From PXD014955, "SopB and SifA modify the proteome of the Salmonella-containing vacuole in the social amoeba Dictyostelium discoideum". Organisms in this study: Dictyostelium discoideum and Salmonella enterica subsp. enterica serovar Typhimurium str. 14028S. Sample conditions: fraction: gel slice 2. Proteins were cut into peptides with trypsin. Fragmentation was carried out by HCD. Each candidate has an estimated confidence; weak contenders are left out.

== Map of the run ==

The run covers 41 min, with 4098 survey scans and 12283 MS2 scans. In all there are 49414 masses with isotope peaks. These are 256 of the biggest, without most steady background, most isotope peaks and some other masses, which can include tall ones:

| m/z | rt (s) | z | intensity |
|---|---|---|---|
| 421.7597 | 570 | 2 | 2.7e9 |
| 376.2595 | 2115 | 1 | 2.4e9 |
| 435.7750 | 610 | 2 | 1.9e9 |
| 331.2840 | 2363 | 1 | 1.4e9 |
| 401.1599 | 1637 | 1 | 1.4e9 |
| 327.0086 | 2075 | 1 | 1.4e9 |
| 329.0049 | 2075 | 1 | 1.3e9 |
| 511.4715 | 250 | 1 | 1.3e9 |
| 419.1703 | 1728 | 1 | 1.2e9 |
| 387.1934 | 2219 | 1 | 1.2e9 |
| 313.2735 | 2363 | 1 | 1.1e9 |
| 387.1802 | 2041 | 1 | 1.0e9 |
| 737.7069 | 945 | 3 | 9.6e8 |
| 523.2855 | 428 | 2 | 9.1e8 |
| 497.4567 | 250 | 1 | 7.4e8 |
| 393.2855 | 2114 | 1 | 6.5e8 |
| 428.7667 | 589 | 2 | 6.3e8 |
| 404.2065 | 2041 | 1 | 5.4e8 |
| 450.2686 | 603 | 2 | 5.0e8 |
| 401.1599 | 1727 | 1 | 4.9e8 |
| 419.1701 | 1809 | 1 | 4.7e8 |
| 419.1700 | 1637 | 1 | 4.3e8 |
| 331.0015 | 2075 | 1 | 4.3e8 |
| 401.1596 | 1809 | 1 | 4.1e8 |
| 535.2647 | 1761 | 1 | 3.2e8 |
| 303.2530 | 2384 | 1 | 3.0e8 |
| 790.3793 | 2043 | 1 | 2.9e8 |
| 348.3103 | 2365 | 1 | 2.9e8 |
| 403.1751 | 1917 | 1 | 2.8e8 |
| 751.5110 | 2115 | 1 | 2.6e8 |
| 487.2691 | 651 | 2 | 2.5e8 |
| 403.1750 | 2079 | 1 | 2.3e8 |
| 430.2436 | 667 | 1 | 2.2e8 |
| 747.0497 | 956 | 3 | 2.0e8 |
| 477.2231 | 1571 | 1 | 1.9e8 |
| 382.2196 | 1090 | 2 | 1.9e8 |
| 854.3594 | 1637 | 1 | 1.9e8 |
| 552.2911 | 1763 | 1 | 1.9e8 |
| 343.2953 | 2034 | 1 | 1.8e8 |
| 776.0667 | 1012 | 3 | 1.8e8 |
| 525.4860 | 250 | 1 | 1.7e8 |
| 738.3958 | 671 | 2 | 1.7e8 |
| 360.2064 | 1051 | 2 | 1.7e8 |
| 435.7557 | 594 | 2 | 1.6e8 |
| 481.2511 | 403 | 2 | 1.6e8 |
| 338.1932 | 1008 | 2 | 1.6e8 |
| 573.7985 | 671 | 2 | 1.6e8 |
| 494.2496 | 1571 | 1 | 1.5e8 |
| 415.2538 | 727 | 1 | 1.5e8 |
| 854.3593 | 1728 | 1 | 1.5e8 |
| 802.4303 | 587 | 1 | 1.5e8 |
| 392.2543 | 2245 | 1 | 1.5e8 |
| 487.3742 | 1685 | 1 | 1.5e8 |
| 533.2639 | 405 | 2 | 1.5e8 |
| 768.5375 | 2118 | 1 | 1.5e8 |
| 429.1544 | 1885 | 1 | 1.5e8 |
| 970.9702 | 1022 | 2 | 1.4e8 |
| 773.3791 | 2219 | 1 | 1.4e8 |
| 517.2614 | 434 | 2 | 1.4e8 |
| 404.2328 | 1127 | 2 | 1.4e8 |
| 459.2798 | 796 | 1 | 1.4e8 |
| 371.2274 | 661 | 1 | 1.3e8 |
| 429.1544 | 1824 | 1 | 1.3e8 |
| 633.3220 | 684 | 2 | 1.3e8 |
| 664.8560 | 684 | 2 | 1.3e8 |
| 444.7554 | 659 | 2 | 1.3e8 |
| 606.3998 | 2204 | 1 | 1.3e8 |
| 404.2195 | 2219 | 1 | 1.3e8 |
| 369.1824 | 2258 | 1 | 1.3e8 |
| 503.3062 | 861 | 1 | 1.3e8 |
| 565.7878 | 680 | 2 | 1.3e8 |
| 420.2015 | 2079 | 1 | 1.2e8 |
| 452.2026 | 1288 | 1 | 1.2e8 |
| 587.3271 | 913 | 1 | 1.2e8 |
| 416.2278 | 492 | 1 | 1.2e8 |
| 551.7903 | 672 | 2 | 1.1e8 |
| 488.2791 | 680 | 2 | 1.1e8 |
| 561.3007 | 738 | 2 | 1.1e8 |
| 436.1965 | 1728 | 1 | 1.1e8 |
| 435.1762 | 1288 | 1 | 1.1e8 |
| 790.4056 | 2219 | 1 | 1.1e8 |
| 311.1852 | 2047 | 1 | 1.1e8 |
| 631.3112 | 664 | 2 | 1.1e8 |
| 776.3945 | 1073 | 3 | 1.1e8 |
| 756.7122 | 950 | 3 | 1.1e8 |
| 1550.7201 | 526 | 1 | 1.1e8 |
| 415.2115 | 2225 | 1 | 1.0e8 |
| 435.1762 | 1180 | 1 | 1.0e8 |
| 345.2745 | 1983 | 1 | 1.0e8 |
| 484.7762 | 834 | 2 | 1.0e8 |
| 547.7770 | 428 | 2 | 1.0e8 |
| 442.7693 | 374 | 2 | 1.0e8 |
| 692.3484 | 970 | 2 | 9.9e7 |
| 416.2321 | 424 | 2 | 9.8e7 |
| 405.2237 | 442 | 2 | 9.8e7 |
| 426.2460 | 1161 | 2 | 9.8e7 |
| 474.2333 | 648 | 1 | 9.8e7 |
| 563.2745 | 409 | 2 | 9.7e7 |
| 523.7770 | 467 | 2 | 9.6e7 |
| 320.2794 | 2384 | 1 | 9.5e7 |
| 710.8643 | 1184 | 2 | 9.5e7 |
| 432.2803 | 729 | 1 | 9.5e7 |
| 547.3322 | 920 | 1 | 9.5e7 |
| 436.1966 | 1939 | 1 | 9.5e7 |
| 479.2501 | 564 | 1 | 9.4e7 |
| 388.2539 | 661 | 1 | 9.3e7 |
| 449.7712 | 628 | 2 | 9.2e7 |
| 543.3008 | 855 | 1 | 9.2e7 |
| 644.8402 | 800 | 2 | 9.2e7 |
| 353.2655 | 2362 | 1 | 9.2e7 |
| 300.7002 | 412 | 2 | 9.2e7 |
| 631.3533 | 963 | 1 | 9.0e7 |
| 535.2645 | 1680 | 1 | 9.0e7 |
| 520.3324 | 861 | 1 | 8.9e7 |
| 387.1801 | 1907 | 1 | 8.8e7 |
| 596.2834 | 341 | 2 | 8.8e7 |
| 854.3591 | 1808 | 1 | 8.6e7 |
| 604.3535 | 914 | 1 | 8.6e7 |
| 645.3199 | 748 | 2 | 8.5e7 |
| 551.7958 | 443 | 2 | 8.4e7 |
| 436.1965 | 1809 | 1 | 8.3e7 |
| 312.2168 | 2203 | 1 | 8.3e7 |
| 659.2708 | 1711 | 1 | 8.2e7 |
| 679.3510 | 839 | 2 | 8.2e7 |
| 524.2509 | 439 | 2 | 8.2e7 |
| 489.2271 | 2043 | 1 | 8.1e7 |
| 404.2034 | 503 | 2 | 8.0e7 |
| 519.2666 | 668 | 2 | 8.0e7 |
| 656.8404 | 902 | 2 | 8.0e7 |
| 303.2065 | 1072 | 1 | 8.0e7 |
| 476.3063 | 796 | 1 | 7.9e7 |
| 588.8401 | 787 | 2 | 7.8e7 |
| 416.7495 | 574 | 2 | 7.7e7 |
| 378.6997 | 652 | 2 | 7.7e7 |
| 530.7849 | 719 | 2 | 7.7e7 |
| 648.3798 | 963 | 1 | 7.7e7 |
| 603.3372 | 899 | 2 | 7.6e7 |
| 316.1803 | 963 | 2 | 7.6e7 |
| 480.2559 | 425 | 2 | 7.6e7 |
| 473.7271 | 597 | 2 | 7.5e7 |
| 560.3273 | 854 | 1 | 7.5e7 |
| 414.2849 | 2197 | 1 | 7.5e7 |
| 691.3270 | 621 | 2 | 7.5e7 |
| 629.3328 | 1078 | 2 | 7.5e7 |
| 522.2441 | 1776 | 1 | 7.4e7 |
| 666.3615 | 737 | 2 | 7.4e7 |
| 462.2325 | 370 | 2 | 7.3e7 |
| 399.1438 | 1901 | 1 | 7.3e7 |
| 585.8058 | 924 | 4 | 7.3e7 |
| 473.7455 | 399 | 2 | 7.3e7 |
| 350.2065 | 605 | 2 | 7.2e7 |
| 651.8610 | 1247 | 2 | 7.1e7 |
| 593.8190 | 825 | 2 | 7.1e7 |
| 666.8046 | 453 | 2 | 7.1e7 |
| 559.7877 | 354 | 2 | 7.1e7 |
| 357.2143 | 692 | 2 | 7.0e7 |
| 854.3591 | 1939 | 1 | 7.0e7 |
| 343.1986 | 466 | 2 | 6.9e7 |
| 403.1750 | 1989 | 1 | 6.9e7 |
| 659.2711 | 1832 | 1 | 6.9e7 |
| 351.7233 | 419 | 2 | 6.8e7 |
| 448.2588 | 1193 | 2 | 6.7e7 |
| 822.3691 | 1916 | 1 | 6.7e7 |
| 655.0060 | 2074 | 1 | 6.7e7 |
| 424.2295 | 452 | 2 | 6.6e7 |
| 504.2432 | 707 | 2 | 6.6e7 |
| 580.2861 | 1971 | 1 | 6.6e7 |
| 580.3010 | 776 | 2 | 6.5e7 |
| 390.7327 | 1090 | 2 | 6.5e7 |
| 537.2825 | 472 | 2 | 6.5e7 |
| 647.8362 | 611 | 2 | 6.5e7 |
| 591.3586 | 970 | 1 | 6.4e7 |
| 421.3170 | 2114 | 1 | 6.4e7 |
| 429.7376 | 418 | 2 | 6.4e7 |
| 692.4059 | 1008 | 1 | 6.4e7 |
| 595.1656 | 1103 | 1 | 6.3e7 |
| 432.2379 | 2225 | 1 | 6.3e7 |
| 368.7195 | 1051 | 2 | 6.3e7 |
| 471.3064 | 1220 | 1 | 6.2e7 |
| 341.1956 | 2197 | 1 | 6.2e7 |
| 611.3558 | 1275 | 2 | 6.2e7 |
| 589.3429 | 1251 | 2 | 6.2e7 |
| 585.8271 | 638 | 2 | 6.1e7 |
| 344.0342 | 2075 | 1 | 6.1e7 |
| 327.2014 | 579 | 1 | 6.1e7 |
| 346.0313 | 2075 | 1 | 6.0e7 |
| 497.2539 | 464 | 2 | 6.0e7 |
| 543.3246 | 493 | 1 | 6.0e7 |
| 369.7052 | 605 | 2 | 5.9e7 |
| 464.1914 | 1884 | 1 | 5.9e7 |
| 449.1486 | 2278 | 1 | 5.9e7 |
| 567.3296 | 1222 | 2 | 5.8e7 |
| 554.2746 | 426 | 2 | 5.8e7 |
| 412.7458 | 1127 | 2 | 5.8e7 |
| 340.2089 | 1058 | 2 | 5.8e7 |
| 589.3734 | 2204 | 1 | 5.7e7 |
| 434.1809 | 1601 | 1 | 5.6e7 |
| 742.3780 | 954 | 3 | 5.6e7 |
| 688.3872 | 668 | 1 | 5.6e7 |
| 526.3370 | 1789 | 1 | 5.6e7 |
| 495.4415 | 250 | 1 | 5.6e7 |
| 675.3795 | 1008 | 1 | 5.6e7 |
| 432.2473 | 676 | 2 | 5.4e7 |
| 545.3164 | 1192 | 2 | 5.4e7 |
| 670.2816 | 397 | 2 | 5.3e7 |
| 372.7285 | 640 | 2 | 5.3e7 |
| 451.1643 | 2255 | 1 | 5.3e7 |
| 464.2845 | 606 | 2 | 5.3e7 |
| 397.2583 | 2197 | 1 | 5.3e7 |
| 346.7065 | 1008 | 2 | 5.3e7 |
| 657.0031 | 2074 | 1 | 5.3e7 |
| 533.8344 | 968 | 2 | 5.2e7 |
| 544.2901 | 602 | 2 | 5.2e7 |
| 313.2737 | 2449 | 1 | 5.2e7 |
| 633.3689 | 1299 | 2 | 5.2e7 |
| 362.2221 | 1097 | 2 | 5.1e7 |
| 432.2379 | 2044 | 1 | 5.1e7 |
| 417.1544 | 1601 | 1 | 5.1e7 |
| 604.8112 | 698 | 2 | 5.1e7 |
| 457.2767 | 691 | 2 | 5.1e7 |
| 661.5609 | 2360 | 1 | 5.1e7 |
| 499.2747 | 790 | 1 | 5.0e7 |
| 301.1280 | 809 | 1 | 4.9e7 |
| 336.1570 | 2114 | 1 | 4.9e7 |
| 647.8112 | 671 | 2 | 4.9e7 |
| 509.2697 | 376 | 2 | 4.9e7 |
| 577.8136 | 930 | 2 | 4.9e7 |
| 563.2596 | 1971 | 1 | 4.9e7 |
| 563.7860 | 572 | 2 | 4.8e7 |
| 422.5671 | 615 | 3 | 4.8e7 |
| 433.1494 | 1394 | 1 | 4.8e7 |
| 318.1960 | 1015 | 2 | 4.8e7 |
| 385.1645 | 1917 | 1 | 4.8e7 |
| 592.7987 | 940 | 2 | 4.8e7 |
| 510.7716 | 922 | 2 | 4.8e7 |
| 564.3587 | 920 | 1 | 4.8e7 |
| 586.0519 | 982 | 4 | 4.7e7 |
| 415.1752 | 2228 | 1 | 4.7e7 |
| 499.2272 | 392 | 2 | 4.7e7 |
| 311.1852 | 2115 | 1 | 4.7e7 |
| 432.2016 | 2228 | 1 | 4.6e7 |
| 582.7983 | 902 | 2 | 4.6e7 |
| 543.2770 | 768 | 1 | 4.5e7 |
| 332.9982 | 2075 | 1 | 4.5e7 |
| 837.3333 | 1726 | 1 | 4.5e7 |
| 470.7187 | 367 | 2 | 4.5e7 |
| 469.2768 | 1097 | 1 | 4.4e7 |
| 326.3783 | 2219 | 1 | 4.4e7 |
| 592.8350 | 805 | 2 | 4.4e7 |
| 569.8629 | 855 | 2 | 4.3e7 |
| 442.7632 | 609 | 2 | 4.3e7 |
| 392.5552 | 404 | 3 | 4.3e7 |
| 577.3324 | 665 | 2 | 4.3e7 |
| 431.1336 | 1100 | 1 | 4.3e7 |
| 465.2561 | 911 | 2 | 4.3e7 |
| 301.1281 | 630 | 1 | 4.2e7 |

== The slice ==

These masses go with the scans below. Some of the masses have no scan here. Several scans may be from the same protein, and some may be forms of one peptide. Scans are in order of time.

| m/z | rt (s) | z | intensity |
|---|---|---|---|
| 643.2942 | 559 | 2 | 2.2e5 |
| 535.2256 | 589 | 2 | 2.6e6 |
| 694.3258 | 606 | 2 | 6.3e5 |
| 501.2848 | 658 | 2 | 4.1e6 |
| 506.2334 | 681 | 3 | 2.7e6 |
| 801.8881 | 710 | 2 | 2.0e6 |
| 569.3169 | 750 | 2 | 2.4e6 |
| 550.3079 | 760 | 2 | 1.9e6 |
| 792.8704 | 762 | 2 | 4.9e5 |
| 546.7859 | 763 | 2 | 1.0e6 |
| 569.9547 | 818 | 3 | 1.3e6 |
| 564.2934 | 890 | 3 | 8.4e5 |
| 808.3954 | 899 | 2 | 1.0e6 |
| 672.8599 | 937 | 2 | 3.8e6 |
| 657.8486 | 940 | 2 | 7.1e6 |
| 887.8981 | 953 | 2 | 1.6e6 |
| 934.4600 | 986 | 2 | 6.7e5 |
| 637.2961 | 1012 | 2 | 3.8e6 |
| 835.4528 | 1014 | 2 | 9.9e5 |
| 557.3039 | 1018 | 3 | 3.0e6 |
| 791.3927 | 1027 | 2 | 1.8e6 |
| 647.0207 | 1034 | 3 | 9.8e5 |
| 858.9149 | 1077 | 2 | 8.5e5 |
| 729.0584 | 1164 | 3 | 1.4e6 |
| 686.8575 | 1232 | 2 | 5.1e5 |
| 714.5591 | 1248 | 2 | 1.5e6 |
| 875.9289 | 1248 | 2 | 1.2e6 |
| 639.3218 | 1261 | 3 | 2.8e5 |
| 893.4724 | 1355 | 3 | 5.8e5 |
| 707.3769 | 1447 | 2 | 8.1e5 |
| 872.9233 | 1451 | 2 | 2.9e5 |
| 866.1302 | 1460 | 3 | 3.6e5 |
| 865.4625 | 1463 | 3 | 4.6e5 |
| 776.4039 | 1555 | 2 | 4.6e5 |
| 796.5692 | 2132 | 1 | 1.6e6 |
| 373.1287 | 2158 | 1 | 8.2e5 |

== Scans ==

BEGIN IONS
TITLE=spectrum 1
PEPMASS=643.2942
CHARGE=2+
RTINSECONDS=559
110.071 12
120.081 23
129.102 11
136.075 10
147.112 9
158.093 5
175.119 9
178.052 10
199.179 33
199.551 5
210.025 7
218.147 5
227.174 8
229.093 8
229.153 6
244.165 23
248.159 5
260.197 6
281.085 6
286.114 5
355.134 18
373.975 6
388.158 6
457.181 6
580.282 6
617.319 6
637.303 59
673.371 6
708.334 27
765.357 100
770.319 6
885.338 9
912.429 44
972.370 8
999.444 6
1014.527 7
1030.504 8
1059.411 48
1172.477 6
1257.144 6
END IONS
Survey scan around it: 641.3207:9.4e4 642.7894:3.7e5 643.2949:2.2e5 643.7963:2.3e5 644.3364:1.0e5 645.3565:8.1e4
Proposed peptide: ILSSDC(cam)NSFSR 90%
Protein: Uncharacterized protein (DDB_G0273285, Q556V5)
Peaks accounted for: 120.081 (Imm-F); 158.093 (y1-NH3); 175.119 (y1); 199.179 (a2); 227.174 (b2); 770.319 (y6); 885.338 (y7); 972.370 (y8); 1059.411 (y9); 1172.477 (y10)

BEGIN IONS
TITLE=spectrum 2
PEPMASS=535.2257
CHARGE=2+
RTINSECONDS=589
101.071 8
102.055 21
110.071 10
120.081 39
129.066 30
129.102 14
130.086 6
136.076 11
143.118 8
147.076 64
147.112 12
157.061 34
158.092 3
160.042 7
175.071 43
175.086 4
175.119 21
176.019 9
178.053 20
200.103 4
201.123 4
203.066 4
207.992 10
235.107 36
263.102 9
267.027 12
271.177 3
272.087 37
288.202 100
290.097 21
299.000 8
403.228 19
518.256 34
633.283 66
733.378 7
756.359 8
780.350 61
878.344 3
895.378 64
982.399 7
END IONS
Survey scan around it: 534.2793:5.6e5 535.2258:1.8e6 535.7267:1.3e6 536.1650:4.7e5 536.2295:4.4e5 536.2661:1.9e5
Proposed peptide: SSDFDDDLR 99%
Protein: Dynein heavy chain, cytoplasmic (dhcA, P34036)
Peaks accounted for: 120.081 (Imm-F); 147.076 (a2); 157.061 (b2-H2O); 158.092 (y1-NH3); 175.071 (b2); 175.119 (y1); 203.066 (int. SD); 235.107 (int. DF-CO); 263.102 (int. DF); 271.177 (y2-NH3); 272.087 (b3-H2O); 288.202 (y2); 290.097 (b3); 403.228 (y3); 518.256 (y4); 633.283 (y5); 780.350 (y6); 878.344 (y7-NH3); 895.378 (y7)

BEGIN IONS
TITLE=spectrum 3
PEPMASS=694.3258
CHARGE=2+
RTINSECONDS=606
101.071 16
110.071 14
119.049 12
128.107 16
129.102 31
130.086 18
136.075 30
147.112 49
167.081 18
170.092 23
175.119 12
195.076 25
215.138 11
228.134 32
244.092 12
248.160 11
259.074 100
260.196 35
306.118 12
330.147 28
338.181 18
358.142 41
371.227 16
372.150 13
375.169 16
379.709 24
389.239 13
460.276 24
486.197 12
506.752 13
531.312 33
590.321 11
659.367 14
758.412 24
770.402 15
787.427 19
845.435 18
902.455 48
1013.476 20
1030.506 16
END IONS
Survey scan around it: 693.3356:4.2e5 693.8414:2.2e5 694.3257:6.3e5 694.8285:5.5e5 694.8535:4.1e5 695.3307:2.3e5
Proposed peptide: (pyro)-QM(ox)VQDQQAAEIK 90%
Protein: Dynein heavy chain, cytoplasmic (dhcA, P34036)
Peaks accounted for: 101.071 (Imm-Q); 129.102 (y1-H2O); 130.086 (y1-NH3); 147.112 (y1); 195.076 (b2-CH4SO); 228.134 (int. VQ); 244.092 (int. QD); 259.074 (b2); 260.196 (y2); 330.147 (a3); 358.142 (b3); 371.227 (y3-H2O); 372.150 (int. QDQ); 375.169 (int. M(ox)VQ); 389.239 (y3); 460.276 (y4); 486.197 (b4); 506.752 (y9-H2O++); 531.312 (y5); 659.367 (y6); 770.402 (y7-NH3); 787.427 (y7); 902.455 (y8); 1030.506 (y9)

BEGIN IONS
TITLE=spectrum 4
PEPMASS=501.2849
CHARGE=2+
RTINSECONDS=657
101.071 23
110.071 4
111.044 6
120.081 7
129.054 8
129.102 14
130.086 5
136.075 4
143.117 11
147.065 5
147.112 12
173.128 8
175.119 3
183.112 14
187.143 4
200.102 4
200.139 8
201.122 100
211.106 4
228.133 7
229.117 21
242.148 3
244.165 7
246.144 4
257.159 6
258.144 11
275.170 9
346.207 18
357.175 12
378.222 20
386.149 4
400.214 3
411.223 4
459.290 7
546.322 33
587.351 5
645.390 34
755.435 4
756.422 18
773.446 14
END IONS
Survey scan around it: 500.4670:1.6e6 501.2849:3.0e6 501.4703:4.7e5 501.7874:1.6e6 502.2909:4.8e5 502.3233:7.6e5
Proposed peptide: DLQVSLAQK 99%
Protein: Dynein heavy chain, cytoplasmic (dhcA, P34036)
Peaks accounted for: 101.071 (Imm-Q); 129.102 (y1-H2O); 130.086 (y1-NH3); 147.112 (y1); 200.102 (int. AQ); 200.139 (int. QV-CO); 201.122 (a2); 211.106 (b2-H2O); 228.133 (int. QV); 229.117 (b2); 242.148 (int. LQ); 257.159 (y2-H2O); 258.144 (y2-NH3); 275.170 (y2); 346.207 (y3); 357.175 (b3); 378.222 (y7-H2O++); 400.214 (int. SLAQ); 459.290 (y4); 546.322 (y5); 645.390 (y6); 755.435 (y7-H2O); 756.422 (y7-NH3); 773.446 (y7)

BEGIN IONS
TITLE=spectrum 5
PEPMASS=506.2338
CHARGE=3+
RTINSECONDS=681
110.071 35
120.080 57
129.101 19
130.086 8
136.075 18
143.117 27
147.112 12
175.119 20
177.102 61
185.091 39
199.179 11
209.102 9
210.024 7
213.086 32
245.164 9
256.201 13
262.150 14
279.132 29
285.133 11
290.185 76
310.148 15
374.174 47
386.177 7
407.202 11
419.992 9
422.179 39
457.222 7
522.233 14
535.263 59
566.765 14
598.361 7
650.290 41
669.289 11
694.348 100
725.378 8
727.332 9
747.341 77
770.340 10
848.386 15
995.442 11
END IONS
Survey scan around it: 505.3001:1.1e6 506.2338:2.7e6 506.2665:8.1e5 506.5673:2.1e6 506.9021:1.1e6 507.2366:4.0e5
Proposed peptide: DPTAHFTPDLC(cam)SR 99%
Protein: Dynein heavy chain, cytoplasmic (dhcA, P34036)
Peaks accounted for: 110.071 (Imm-H); 120.080 (Imm-F); 175.119 (y1); 185.091 (a2); 209.102 (int. AH); 213.086 (b2); 262.150 (y2); 285.133 (int. HF); 310.148 (int. TAH); 374.174 (y6++); 386.177 (int. HFT); 407.202 (int. PTAH); 422.179 (y3); 522.233 (b5); 535.263 (y4); 566.765 (y9++); 650.290 (y5); 669.289 (b6); 747.341 (y6); 770.340 (b7); 848.386 (y7); 995.442 (y8)

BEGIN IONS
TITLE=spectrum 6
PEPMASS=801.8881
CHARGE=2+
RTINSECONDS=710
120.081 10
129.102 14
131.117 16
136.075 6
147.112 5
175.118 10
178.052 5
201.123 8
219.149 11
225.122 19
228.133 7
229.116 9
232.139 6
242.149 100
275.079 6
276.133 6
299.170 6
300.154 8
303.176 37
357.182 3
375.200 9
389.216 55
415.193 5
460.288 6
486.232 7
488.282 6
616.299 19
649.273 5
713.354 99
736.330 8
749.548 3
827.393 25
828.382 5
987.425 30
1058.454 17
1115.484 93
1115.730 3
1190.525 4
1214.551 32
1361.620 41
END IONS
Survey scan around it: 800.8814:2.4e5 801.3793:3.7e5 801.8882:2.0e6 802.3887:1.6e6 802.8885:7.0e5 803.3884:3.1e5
Proposed peptide: IQFVGAC(cam)NPPTDAGR 99%
Protein: Dynein heavy chain, cytoplasmic (dhcA, P34036)
Peaks accounted for: 120.081 (Imm-F); 175.118 (y1); 225.122 (b2-NH3); 228.133 (int. VGA); 232.139 (y2); 242.149 (b2); 275.079 (int. C(cam)N); 276.133 (int. QF); 303.176 (y3); 357.182 (y7++); 375.200 (int. QFV); 389.216 (b3); 460.288 (a4); 488.282 (b4); 616.299 (y6); 713.354 (y7); 736.330 (y14-H2O++); 827.393 (y8); 987.425 (y9); 1058.454 (y10); 1115.484 (y11); 1214.551 (y12); 1361.620 (y13)

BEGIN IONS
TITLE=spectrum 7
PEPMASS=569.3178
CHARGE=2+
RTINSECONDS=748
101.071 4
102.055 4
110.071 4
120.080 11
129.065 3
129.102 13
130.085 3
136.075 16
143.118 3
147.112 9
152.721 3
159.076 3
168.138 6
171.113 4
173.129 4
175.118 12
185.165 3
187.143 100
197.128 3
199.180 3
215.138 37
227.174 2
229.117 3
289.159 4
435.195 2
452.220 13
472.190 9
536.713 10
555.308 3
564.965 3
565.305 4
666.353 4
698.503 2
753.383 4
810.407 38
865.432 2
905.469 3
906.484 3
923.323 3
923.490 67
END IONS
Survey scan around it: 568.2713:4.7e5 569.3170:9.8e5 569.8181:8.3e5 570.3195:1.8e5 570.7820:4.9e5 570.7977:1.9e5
Proposed peptide: TILGSTIYGGR 99%
Protein: Dynein heavy chain, cytoplasmic (dhcA, P34036)
Peaks accounted for: 136.075 (Imm-Y); 143.118 (int. LG-CO); 171.113 (int. LG); 175.118 (y1); 187.143 (a2); 197.128 (b2-H2O); 199.180 (int. IL-CO); 215.138 (b2); 227.174 (int. IL); 289.159 (y3); 435.195 (y4-NH3); 452.220 (y4); 555.308 (b6-H2O); 565.305 (y5); 666.353 (y6); 753.383 (y7); 810.407 (y8); 905.469 (y9-H2O); 906.484 (b9); 923.490 (y9)

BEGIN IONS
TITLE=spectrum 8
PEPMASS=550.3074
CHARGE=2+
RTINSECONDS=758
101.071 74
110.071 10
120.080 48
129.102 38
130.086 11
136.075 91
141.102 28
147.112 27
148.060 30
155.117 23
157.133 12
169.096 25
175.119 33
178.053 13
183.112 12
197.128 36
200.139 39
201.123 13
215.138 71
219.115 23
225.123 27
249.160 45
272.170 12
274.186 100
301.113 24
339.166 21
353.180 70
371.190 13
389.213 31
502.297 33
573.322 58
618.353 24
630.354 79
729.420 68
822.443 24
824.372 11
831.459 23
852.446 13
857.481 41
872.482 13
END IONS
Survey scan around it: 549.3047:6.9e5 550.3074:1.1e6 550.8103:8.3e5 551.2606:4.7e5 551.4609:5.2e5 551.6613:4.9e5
Proposed peptide: ELQVQLDVR 99%
Protein: Dynein heavy chain, cytoplasmic (dhcA, P34036)
Peaks accounted for: 101.071 (Imm-Q); 175.119 (y1); 215.138 (a2); 225.123 (b2-H2O); 274.186 (y2); 353.180 (b3-H2O); 371.190 (b3); 389.213 (y3); 502.297 (y4); 630.354 (y5); 729.420 (y6); 857.481 (y7)

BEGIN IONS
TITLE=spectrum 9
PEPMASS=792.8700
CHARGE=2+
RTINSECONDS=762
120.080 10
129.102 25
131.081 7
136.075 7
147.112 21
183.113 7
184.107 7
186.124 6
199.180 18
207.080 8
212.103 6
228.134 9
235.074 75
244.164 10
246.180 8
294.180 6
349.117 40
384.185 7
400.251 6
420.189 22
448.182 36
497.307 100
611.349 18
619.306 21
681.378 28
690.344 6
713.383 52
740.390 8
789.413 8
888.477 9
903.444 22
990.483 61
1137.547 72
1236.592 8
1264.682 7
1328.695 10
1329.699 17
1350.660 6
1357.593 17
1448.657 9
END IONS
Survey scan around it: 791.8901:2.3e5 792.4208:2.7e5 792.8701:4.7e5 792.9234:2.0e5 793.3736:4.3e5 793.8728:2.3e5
Proposed peptide: M(ox)SNVFSYENPPGVK 99%
Protein: Dynein heavy chain, cytoplasmic (dhcA, P34036)
Peaks accounted for: 120.080 (Imm-F); 129.102 (y1-H2O); 136.075 (Imm-Y); 147.112 (y1); 184.107 (int. NP-CO); 207.080 (a2); 212.103 (int. NP); 235.074 (b2); 246.180 (y2); 349.117 (b3); 384.185 (b4-CH4SO); 400.251 (y4); 420.189 (a4); 448.182 (b4); 497.307 (y5); 611.349 (y6); 740.390 (y7); 903.444 (y8); 990.483 (y9); 1137.547 (y10); 1350.660 (y12)

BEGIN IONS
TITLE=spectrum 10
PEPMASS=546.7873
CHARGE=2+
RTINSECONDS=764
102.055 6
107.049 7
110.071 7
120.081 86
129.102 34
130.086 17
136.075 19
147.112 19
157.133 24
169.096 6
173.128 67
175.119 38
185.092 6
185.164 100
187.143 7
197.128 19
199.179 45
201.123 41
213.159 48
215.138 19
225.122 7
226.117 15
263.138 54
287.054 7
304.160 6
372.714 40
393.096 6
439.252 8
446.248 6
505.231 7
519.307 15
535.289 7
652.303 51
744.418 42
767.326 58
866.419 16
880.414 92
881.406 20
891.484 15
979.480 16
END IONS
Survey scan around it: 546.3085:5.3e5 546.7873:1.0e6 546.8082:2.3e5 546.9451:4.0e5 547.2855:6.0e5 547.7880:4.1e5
Proposed peptide: IVIDFSNER 99%
Protein: Uncharacterized protein (DDB_G0273285, Q556V5)
Peaks accounted for: 102.055 (Imm-E); 120.081 (Imm-F); 175.119 (y1); 185.164 (a2); 213.159 (b2); 304.160 (y2); 505.231 (y4); 652.303 (y5); 767.326 (y6); 880.414 (y7); 979.480 (y8)

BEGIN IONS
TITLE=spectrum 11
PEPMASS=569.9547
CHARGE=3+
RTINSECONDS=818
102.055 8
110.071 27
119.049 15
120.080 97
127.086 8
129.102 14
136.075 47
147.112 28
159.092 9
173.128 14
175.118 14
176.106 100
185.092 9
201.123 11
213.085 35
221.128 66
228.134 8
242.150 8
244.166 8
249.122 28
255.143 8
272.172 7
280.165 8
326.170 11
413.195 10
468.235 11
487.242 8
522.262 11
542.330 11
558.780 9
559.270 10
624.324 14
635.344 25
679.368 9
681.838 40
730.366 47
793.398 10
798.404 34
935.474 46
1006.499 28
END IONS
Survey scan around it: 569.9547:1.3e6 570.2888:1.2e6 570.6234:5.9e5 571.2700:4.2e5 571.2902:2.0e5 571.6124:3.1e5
Proposed peptide: FTPDIQAHYIYSPR 99%
Protein: Dynein heavy chain, cytoplasmic (dhcA, P34036)
Peaks accounted for: 110.071 (Imm-H); 120.080 (Imm-F); 136.075 (Imm-Y); 175.118 (y1); 185.092 (int. SP); 213.085 (int. PD); 221.128 (a2); 242.150 (int. IQ); 249.122 (b2); 255.143 (y2-NH3); 272.172 (y2); 326.170 (int. PDI); 468.235 (y7++); 487.242 (y12+++); 522.262 (y4); 558.780 (y9-H2O++); 559.270 (y9-NH3++); 624.324 (y10++); 635.344 (y5); 681.838 (y11++); 730.366 (y12++); 798.404 (y6); 935.474 (y7); 1006.499 (y8)

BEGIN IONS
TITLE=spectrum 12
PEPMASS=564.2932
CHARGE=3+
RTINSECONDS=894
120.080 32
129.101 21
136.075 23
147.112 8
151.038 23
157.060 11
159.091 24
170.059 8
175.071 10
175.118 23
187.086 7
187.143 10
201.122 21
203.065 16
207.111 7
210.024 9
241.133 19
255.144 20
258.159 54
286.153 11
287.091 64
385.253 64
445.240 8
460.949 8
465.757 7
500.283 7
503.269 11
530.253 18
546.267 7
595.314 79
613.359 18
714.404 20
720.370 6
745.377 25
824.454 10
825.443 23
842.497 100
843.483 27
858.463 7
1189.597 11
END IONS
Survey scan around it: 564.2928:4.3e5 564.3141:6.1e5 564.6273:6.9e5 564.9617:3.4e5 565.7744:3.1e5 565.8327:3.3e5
Proposed peptide: SDLSVPSFLSKPEER 99%
Protein: Dynein heavy chain, cytoplasmic (dhcA, P34036)
Peaks accounted for: 120.080 (Imm-F); 175.071 (a2); 175.118 (y1); 203.065 (b2); 445.240 (int. PSFL); 503.269 (y8++); 530.253 (y4); 595.314 (y10++); 745.377 (y6); 858.463 (y7)

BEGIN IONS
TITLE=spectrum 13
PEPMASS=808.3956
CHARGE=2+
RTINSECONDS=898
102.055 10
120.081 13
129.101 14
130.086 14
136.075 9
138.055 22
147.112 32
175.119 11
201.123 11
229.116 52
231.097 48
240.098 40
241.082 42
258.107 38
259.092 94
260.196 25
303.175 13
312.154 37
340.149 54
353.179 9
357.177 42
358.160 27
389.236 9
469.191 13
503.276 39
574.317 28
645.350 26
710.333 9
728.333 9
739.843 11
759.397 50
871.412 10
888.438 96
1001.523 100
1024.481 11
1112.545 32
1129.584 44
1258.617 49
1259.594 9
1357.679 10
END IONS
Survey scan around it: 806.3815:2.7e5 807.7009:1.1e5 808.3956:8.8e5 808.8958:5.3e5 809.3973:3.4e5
Proposed peptide: EEVEQLENAANELK 99%
Protein: Dynein heavy chain, cytoplasmic (dhcA, P34036)
Peaks accounted for: 102.055 (a1); 129.101 (y1-H2O); 130.086 (y1-NH3); 147.112 (y1); 201.123 (int. EV-CO); 229.116 (int. EV); 231.097 (a2); 240.098 (int. EQ-H2O); 241.082 (b2-H2O); 258.107 (int. EQ); 259.092 (b2); 260.196 (y2); 340.149 (b3-H2O); 357.177 (int. VEQ); 358.160 (b3); 389.236 (y3); 469.191 (b4-H2O); 503.276 (y4); 574.317 (y5); 645.350 (y6); 710.333 (b6-H2O); 728.333 (b6); 759.397 (y7); 871.412 (y8-NH3); 888.438 (y8); 1001.523 (y9); 1112.545 (y10-NH3); 1129.584 (y10); 1258.617 (y11); 1357.679 (y12)

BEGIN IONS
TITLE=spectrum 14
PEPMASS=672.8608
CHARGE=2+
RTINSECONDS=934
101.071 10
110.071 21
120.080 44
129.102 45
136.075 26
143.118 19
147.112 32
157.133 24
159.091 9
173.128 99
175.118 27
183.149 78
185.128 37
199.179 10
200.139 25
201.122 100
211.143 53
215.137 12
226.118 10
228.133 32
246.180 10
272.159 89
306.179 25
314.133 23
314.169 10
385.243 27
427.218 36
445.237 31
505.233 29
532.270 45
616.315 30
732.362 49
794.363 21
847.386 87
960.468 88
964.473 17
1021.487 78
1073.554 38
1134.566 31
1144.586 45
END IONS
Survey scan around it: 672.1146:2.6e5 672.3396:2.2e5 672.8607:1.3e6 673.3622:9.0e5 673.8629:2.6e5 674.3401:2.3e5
Proposed peptide: SIALLDNLNSER 99%
Protein: Dynein heavy chain, cytoplasmic (dhcA, P34036)
Peaks accounted for: 157.133 (int. IA-CO); 173.128 (a2); 175.118 (y1); 185.128 (int. IA); 200.139 (int. NL-CO); 201.122 (b2); 228.133 (int. NL); 272.159 (b3); 385.243 (b4); 505.233 (y4); 732.362 (y6); 847.386 (y7); 960.468 (y8); 1073.554 (y9); 1144.586 (y10)

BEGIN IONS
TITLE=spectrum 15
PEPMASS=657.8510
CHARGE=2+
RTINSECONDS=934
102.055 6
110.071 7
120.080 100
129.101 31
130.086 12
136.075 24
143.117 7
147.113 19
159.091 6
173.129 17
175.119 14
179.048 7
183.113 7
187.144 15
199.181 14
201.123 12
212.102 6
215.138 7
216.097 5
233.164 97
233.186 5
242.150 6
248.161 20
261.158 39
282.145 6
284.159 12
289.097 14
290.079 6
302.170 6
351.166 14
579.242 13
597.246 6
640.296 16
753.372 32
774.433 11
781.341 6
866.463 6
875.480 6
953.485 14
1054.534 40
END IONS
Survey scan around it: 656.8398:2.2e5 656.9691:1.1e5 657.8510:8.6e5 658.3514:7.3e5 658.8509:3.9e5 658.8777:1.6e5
Proposed peptide: FITSIINYDTK 99%
Protein: Dynein heavy chain, cytoplasmic (dhcA, P34036)
Peaks accounted for: 120.080 (Imm-F); 129.101 (y1-H2O); 130.086 (y1-NH3); 136.075 (Imm-Y); 147.113 (y1); 173.129 (int. SI-CO); 183.113 (int. SI-H2O); 187.144 (int. IT-CO); 201.123 (int. SI); 215.138 (int. IT); 233.164 (a2); 248.161 (y2); 261.158 (b2); 284.159 (int. ITS-H2O); 302.170 (int. ITS); 640.296 (y5); 753.372 (y6); 866.463 (y7); 953.485 (y8); 1054.534 (y9)

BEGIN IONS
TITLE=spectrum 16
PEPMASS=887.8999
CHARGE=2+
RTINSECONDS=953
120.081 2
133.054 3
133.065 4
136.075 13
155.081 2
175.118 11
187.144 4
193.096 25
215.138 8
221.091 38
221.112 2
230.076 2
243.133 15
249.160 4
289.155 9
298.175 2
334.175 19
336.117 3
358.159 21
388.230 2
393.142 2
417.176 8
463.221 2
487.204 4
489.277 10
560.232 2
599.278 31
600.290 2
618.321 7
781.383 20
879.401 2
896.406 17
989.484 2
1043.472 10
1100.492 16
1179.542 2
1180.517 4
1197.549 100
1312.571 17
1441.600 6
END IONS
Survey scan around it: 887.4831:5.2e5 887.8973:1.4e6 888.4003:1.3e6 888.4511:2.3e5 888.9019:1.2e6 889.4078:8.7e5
Proposed peptide: GYLEDPGFDYETVNR 99%
Protein: Dynein heavy chain, cytoplasmic (dhcA, P34036)
Peaks accounted for: 120.081 (Imm-F); 136.075 (Imm-Y); 155.081 (int. PG); 175.118 (y1); 193.096 (a2); 215.138 (int. LE-CO); 221.091 (b2); 243.133 (int. LE); 334.175 (b3); 358.159 (int. LED); 388.230 (y3); 417.176 (int. DPGF); 463.221 (b4); 489.277 (y4); 560.232 (b5-H2O); 599.278 (y10++); 618.321 (y5); 781.383 (y6); 896.406 (y7); 1043.472 (y8); 1100.492 (y9); 1179.542 (y10-H2O); 1180.517 (y10-NH3); 1197.549 (y10); 1312.571 (y11); 1441.600 (y12)

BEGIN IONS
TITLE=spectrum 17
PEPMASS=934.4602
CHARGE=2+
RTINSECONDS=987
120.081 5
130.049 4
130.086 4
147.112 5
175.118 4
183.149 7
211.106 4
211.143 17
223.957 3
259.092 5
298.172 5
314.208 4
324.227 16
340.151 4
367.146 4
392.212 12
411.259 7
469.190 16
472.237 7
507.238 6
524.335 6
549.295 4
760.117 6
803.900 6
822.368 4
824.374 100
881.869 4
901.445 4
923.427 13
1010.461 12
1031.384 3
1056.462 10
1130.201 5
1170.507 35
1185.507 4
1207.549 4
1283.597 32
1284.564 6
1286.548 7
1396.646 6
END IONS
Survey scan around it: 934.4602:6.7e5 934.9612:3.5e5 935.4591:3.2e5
Proposed peptide: SSSPLLLC(cam)SVPGYDASSK 99%
Protein: Dynein heavy chain, cytoplasmic (dhcA, P34036)
Peaks accounted for: 130.086 (y1-NH3); 147.112 (y1); 183.149 (int. PL-CO); 211.143 (int. PL); 298.172 (int. SPL); 324.227 (int. PLL); 392.212 (y4); 411.259 (int. SPLL); 472.237 (b5); 507.238 (y5); 803.900 (y15++); 824.374 (y8); 1170.507 (y11); 1283.597 (y12)

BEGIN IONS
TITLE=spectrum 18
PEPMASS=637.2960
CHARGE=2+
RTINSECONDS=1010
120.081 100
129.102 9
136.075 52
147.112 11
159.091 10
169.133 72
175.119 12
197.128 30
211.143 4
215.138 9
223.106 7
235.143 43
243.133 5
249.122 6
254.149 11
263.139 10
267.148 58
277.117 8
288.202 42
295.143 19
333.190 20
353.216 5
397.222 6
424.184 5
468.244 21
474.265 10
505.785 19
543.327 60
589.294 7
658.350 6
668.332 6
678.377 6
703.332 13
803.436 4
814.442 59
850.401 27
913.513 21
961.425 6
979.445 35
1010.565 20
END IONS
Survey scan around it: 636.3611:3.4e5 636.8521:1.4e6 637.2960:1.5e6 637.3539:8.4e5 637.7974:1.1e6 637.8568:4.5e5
Proposed peptide: FFEFNDADLR 99%
Protein: Dynein heavy chain, cytoplasmic (dhcA, P34036)
Peaks accounted for: 120.081 (Imm-F); 175.119 (y1); 267.148 (a2); 288.202 (y2); 295.143 (b2); 424.184 (b3); 474.265 (y4); 589.294 (y5); 703.332 (y6); 850.401 (y7); 961.425 (y8-H2O); 979.445 (y8)
Looks chimeric with: VYPVGVDPLWK [z=2] - 147.112 (y1); 263.139 (b2); 333.190 (y2); 543.327 (y4); 658.350 (y5); 814.442 (y7); 913.513 (y8); 1010.565 (y9)

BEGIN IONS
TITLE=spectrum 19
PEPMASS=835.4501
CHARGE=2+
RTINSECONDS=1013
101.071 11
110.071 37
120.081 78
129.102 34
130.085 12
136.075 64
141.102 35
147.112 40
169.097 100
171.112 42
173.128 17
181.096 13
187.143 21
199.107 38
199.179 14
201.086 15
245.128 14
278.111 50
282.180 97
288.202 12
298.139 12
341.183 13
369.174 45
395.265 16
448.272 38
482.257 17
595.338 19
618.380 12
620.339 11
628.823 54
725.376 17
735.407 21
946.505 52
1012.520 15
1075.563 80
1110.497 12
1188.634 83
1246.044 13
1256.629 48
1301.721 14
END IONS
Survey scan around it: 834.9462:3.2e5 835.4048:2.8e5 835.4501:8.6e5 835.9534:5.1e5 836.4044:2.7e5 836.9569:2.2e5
Proposed peptide: AEPAIIEAQEAVSTIK 99%
Protein: Dynein heavy chain, cytoplasmic (dhcA, P34036)
Peaks accounted for: 101.071 (Imm-Q); 129.102 (y1-H2O); 130.085 (y1-NH3); 147.112 (y1); 201.086 (b2); 282.180 (int. PAI); 298.139 (b3); 369.174 (b4); 395.265 (int. PAII); 448.272 (y4); 482.257 (b5); 595.338 (b6); 618.380 (y6); 735.407 (y14++); 946.505 (y9); 1075.563 (y10); 1188.634 (y11); 1301.721 (y12)

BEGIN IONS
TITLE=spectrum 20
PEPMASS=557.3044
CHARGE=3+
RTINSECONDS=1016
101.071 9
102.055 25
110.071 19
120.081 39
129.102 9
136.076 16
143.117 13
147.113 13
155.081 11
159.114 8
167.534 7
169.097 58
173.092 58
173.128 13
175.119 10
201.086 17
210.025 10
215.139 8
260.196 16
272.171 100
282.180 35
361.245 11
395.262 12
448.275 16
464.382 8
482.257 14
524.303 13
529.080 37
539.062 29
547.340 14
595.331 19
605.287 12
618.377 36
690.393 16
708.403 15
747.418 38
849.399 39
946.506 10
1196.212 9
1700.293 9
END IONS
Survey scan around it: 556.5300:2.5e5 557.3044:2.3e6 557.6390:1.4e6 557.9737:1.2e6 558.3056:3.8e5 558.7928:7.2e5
Same neutral mass as scan 19, at another charge and at about the same time. The peaks in common include scan 19's b2, b5, y1, y4, y6 and y9.
Proposed peptide: AEPAIIEAQEAVSTIK 99%
Protein: Dynein heavy chain, cytoplasmic (dhcA, P34036)
Peaks accounted for: 101.071 (Imm-Q); 102.055 (Imm-E); 129.102 (y1-H2O); 147.113 (y1); 173.092 (a2); 201.086 (b2); 260.196 (y2); 282.180 (int. PAI); 361.245 (y3); 395.262 (int. PAII); 448.275 (y4); 482.257 (b5); 524.303 (int. PAIIE); 547.340 (y5); 618.377 (y6); 747.418 (y7); 946.506 (y9)

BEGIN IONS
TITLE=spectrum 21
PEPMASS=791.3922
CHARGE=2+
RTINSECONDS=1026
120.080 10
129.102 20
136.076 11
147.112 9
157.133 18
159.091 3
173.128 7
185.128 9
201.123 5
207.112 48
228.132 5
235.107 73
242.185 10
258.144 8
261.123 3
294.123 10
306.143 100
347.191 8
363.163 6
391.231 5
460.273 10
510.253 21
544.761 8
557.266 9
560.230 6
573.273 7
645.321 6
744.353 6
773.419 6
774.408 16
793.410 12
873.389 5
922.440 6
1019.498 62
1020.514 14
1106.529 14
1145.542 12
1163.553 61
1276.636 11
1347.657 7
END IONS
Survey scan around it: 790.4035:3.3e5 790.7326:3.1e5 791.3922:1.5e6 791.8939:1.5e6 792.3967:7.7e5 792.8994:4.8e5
Proposed peptide: SFAIGSPEGFELAEK 99%
Protein: Dynein heavy chain, cytoplasmic (dhcA, P34036)
Peaks accounted for: 120.080 (Imm-F); 129.102 (y1-H2O); 147.112 (y1); 157.133 (int. AI-CO); 185.128 (int. AI); 207.112 (a2); 235.107 (b2); 258.144 (y2-H2O); 306.143 (b3); 347.191 (y3); 460.273 (y4); 510.253 (y9++); 544.761 (y10-H2O++); 560.230 (int. PEGFE); 573.273 (y11-H2O++); 793.410 (y7); 922.440 (y8); 1019.498 (y9); 1106.529 (y10); 1145.542 (y11-H2O); 1163.553 (y11); 1276.636 (y12)

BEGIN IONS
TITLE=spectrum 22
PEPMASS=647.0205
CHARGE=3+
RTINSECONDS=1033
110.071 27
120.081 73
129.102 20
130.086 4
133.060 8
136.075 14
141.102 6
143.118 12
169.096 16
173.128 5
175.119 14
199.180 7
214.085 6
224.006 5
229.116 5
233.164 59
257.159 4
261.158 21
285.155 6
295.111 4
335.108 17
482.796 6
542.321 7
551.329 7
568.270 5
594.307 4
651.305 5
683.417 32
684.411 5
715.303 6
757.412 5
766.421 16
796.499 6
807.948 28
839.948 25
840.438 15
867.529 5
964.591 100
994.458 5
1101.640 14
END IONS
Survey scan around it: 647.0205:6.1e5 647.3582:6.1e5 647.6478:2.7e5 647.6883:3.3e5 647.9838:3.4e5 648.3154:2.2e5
Proposed peptide: LFM(ox)TSEIHPALPANLLR 99%
Protein: Dynein heavy chain, cytoplasmic (dhcA, P34036)
Peaks accounted for: 110.071 (Imm-H); 120.081 (Imm-F); 141.102 (int. PA-CO); 169.096 (int. PA); 175.119 (y1); 233.164 (a2); 261.158 (b2); 295.111 (int. FM(ox)); 482.796 (y9++); 551.329 (y10++); 683.417 (y6); 757.412 (y14-H2O++); 766.421 (y14++); 796.499 (y7); 807.948 (y15-CH4SO++); 839.948 (y15++); 867.529 (y8); 964.591 (y9); 1101.640 (y10)

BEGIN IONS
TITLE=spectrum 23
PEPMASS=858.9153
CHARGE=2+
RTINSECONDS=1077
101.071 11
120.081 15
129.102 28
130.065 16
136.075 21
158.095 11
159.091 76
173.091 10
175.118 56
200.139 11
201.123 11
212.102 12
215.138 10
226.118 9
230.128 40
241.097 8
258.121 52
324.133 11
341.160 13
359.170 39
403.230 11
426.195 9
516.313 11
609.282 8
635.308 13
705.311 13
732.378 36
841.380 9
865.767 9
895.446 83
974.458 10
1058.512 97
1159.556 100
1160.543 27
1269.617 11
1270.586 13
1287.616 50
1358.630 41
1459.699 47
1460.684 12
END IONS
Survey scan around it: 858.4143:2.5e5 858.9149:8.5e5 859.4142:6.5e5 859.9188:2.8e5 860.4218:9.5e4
Proposed peptide: WATAQTYYSEILDR 99%
Protein: Dynein heavy chain, cytoplasmic (dhcA, P34036)
Peaks accounted for: 101.071 (Imm-Q); 136.075 (Imm-Y); 159.091 (Imm-W); 173.091 (int. AT); 175.118 (y1); 230.128 (a2); 258.121 (b2); 341.160 (b3-H2O); 359.170 (b3); 403.230 (y3); 516.313 (y4); 635.308 (y10-H2O++); 732.378 (y6); 895.446 (y7); 1058.512 (y8); 1159.556 (y9); 1269.617 (y10-H2O); 1270.586 (y10-NH3); 1287.616 (y10); 1459.699 (y12)

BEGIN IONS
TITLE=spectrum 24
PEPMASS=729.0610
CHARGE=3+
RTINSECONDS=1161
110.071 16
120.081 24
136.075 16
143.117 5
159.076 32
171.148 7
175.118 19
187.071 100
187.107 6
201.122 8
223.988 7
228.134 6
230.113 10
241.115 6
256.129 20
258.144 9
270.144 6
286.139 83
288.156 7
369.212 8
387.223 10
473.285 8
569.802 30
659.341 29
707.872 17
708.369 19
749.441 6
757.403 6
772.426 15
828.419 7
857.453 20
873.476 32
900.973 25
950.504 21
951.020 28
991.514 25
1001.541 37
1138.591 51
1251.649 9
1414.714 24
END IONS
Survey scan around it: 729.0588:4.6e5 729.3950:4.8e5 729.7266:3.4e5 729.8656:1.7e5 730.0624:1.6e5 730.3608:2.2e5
Proposed peptide: DAVVSSLVYIHQTIGEANIR 99%
Protein: Dynein heavy chain, cytoplasmic (dhcA, P34036)
Peaks accounted for: 110.071 (Imm-H); 136.075 (Imm-Y); 159.076 (a2); 175.118 (y1); 187.071 (b2); 187.107 (int. VS); 201.122 (int. SL); 228.134 (int. NI); 230.113 (int. QT); 258.144 (a3); 270.144 (int. SSL-H2O); 286.139 (b3); 288.156 (int. SSL); 387.223 (int. VSSL); 473.285 (y4); 569.802 (y10++); 659.341 (y6); 707.872 (y12++); 708.369 (y12++ isotope); 757.403 (y13++); 772.426 (y7); 857.453 (y15++); 873.476 (y8); 900.973 (y16++); 950.504 (y17++); 1001.541 (y9); 1138.591 (y10)

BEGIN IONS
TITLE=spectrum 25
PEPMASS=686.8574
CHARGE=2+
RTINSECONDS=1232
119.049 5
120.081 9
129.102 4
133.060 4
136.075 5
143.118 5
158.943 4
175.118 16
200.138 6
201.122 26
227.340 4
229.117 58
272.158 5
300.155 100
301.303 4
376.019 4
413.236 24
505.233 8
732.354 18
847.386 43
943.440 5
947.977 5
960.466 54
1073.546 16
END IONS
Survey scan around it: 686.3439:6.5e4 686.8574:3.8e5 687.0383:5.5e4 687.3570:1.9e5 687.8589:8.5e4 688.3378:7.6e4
Relative to scan 14, the neutral mass is about 27.99 Da heavier. The peaks in common include scan 14's y1, y4, y6, y7, y8 and y9. Shifted by that mass: scan 14's b2 to 229.117, b3 to 300.155, b4 to 413.236.
Proposed peptide: (fo)-SIALLDNLNSER 65%; else S(fo)IALLDNLNSER 20%; else anything else 15%
Protein: Dynein heavy chain, cytoplasmic (dhcA, P34036)
Peaks accounted for, taking the likeliest candidate: 175.118 (y1); 201.122 (a2); 229.117 (b2); 272.158 (a3); 300.155 (b3); 413.236 (b4); 505.233 (y4); 732.354 (y6); 847.386 (y7); 943.440 (y8-NH3); 960.466 (y8); 1073.546 (y9)

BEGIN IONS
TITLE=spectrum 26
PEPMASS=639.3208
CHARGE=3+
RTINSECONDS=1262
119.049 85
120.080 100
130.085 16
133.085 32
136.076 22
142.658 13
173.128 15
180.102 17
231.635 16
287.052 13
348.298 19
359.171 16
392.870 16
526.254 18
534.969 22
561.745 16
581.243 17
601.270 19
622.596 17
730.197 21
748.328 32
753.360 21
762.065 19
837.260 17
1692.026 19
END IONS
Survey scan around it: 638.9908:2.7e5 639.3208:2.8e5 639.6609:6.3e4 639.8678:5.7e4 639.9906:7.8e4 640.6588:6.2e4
Proposed peptide: IM(ox)EPNFITSIINYDTK via the M+1 peak 35%; else anything else 65%
Protein: Dynein heavy chain, cytoplasmic (dhcA, P34036), if the peptide is right
Peaks accounted for: 120.080 (Imm-F); 130.085 (y1-NH3); 136.076 (Imm-Y); 359.171 (int. PNF); 526.254 (y4); 601.270 (b5); 748.328 (b6)

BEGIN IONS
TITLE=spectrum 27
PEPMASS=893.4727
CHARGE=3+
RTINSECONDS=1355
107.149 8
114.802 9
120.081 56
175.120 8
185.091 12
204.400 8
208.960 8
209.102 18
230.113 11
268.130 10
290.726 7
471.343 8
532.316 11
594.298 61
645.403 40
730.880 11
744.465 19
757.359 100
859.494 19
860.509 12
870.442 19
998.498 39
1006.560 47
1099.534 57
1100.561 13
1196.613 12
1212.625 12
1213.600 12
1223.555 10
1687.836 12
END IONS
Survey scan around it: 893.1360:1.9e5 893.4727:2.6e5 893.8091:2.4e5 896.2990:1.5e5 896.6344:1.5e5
Proposed peptide: HAPILLVDFPSTSSLTQIYGTFNR via the M+1 peak 99%
Protein: Dynein heavy chain, cytoplasmic (dhcA, P34036)
Peaks accounted for: 120.081 (Imm-F); 175.120 (y1); 185.091 (int. PS); 209.102 (b2); 230.113 (int. TQ); 532.316 (b5); 594.298 (y5); 645.403 (b6); 744.465 (b7); 757.359 (y6); 859.494 (b8); 870.442 (y7); 998.498 (y8); 1006.560 (b9); 1099.534 (y9); 1212.625 (y10)

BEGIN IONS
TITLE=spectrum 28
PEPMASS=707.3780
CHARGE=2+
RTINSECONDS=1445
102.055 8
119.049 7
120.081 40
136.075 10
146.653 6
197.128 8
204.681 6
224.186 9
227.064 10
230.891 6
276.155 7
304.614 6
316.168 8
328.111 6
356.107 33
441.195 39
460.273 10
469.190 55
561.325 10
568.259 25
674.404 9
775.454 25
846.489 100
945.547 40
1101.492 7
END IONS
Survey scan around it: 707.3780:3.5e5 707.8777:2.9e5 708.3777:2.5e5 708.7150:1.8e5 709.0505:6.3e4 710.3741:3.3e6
Proposed peptide: (pyro)-QDEIVATITALEK 99%
Protein: Dynein heavy chain, cytoplasmic (dhcA, P34036)
Peaks accounted for: 102.055 (Imm-E); 227.064 (b2); 276.155 (y2); 328.111 (a3); 356.107 (b3); 441.195 (a4); 460.273 (y4); 469.190 (b4); 561.325 (y5); 568.259 (b5); 674.404 (y6); 775.454 (y7); 846.489 (y8); 945.547 (y9)

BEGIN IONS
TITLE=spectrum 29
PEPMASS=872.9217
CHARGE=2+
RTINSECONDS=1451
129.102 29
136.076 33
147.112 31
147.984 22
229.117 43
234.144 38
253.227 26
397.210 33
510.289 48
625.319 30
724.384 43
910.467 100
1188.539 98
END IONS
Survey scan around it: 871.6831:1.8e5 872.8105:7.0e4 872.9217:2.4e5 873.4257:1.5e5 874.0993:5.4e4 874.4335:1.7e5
Proposed peptide: GALDSIDYWVDLYSK 99%
Protein: Dynein heavy chain, cytoplasmic (dhcA, P34036)
Peaks accounted for: 129.102 (y1-H2O); 136.076 (Imm-Y); 147.112 (y1); 229.117 (int. LD); 234.144 (y2); 397.210 (y3); 510.289 (y4); 625.319 (y5); 724.384 (y6); 910.467 (y7); 1188.539 (y9)

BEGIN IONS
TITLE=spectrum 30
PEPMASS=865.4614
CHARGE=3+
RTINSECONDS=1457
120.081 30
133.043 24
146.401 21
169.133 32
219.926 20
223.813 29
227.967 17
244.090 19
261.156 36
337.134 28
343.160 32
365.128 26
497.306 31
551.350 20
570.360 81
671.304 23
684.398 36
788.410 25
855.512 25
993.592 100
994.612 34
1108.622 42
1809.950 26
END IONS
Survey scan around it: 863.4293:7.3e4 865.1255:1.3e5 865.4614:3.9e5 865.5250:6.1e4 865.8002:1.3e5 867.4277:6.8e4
Proposed peptide: FGC(cam)PLLVQDVENIDPVLNPVLNK via the M+1 peak 90%
Protein: Dynein heavy chain, cytoplasmic (dhcA, P34036)
Peaks accounted for: 120.081 (Imm-F); 133.043 (Imm-C(cam)); 244.090 (int. QD); 261.156 (y2); 337.134 (a3); 343.160 (int. VQD); 365.128 (b3); 497.306 (y9++); 551.350 (int. PLLVQ); 570.360 (y5); 684.398 (y6); 993.592 (y9); 1108.622 (y10)

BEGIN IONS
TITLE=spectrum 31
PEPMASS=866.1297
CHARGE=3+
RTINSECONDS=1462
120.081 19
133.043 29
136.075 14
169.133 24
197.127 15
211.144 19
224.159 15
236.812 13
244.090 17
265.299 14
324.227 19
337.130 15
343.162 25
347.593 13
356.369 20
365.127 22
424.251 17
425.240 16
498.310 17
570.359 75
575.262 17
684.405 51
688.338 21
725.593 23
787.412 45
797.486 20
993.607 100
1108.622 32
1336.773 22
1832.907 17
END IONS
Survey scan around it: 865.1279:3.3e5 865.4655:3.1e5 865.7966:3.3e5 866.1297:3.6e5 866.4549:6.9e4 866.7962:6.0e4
Proposed peptide: FGC(cam)PLLVQDVENIDPVLNPVLNK via the M+3 peak 90%
Protein: Dynein heavy chain, cytoplasmic (dhcA, P34036)
Peaks accounted for: 120.081 (Imm-F); 133.043 (Imm-C(cam)); 169.133 (int. PV-CO); 197.127 (int. PV); 211.144 (int. PL); 244.090 (int. QD); 324.227 (int. PLL); 337.130 (a3); 343.162 (int. VQD); 365.127 (b3); 424.251 (int. PVLN); 425.240 (int. IDPV); 570.359 (y5); 575.262 (b5); 684.405 (y6); 688.338 (b6); 787.412 (b7); 797.486 (y7); 993.607 (y9); 1108.622 (y10)

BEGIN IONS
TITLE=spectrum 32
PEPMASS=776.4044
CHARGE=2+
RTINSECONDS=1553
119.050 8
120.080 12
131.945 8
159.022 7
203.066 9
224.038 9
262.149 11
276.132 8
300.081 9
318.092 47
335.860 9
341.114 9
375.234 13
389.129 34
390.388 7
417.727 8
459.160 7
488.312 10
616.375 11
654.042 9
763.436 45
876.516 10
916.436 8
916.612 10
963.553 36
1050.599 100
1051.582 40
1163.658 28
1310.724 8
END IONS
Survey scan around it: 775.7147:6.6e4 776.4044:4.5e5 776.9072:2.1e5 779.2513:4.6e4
Proposed peptide: DSDALSSIFQLISR 99%
Protein: Uncharacterized protein (DDB_G0273285, Q556V5)
Peaks accounted for: 120.080 (Imm-F); 203.066 (b2); 262.149 (y2); 276.132 (int. FQ); 300.081 (b3-H2O); 318.092 (b3); 375.234 (y3); 389.129 (b4); 488.312 (y4); 616.375 (y5); 763.436 (y6); 876.516 (y7); 963.553 (y8); 1050.599 (y9); 1163.658 (y10)

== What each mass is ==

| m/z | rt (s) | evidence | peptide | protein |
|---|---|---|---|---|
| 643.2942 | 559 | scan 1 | ILSSDC(cam)NSFSR | Uncharacterized protein (Q556V5) |
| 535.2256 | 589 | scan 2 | SSDFDDDLR | dhcA |
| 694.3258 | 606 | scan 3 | (pyro)-QM(ox)VQDQQAAEIK | dhcA |
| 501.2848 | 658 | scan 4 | DLQVSLAQK | dhcA |
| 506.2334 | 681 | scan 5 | DPTAHFTPDLC(cam)SR | dhcA |
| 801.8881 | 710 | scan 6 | IQFVGAC(cam)NPPTDAGR | dhcA |
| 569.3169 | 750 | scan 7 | TILGSTIYGGR | dhcA |
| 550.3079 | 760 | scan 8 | ELQVQLDVR | dhcA |
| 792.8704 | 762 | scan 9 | M(ox)SNVFSYENPPGVK | dhcA |
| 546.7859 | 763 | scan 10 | IVIDFSNER | Uncharacterized protein (Q556V5) |
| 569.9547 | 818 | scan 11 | FTPDIQAHYIYSPR | dhcA |
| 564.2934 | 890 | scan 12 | SDLSVPSFLSKPEER | dhcA |
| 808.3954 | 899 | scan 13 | EEVEQLENAANELK | dhcA |
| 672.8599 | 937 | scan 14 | SIALLDNLNSER | dhcA |
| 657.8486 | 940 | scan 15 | FITSIINYDTK | dhcA |
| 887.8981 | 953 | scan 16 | GYLEDPGFDYETVNR | dhcA |
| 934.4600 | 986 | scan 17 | SSSPLLLC(cam)SVPGYDASSK | dhcA |
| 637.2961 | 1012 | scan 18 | FFEFNDADLR | dhcA |
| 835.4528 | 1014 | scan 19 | AEPAIIEAQEAVSTIK | dhcA |
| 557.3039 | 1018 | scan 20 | AEPAIIEAQEAVSTIK | dhcA |
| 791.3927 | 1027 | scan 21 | SFAIGSPEGFELAEK | dhcA |
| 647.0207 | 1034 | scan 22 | LFM(ox)TSEIHPALPANLLR | dhcA |
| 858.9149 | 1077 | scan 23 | WATAQTYYSEILDR | dhcA |
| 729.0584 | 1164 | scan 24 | DAVVSSLVYIHQTIGEANIR | dhcA |
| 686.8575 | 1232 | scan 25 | (fo)-SIALLDNLNSER (site uncertain) | dhcA |
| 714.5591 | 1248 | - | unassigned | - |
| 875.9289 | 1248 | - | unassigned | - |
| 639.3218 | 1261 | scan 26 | IM(ox)EPNFITSIINYDTK via the M+1 peak (only a guess) | dhcA, if the peptide is right |
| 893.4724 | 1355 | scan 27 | HAPILLVDFPSTSSLTQIYGTFNR via the M+1 peak | dhcA |
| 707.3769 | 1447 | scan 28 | (pyro)-QDEIVATITALEK | dhcA |
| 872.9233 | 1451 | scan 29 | GALDSIDYWVDLYSK | dhcA |
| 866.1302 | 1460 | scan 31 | FGC(cam)PLLVQDVENIDPVLNPVLNK via the M+3 peak | dhcA |
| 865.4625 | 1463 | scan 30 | FGC(cam)PLLVQDVENIDPVLNPVLNK via the M+1 peak | dhcA |
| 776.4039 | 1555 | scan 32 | DSDALSSIFQLISR | Uncharacterized protein (Q556V5) |
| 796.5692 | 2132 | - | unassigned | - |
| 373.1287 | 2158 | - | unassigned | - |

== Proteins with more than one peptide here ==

- Scans 1, 10 and 32: 3 peptides of Uncharacterized protein (DDB_G0273285, Q556V5). These scans cover residues 211-224, 973-981 and 1121-1131 of its 1916 residues.
- Scans 2, 3, 4, 5, 6, 7, 8, 9, 11, 12, 13, 14, 15, 16, 17, 18, 19, 20, 21, 22, 23, 24, 25, 27, 28, 29, 30 and 31: 25 peptides of Dynein heavy chain, cytoplasmic (dhcA, P34036). These scans cover residues 2786-2800, 2810-2833, 2864-2877, 3048-3056, 3225-3244, 3301-3309, 3326-3337, 3343-3351, 3369-3384, 3431-3441, 3455-3469, 3480-3493, 3499-3512, 3515-3527, 3560-3571, 3630-3644, 3714-3736, 3768-3780, 4128-4145, 4159-4173, 4215-4245, 4295-4319 and 4336-4346 of its 4730 residues. Scan 26 may belong here too.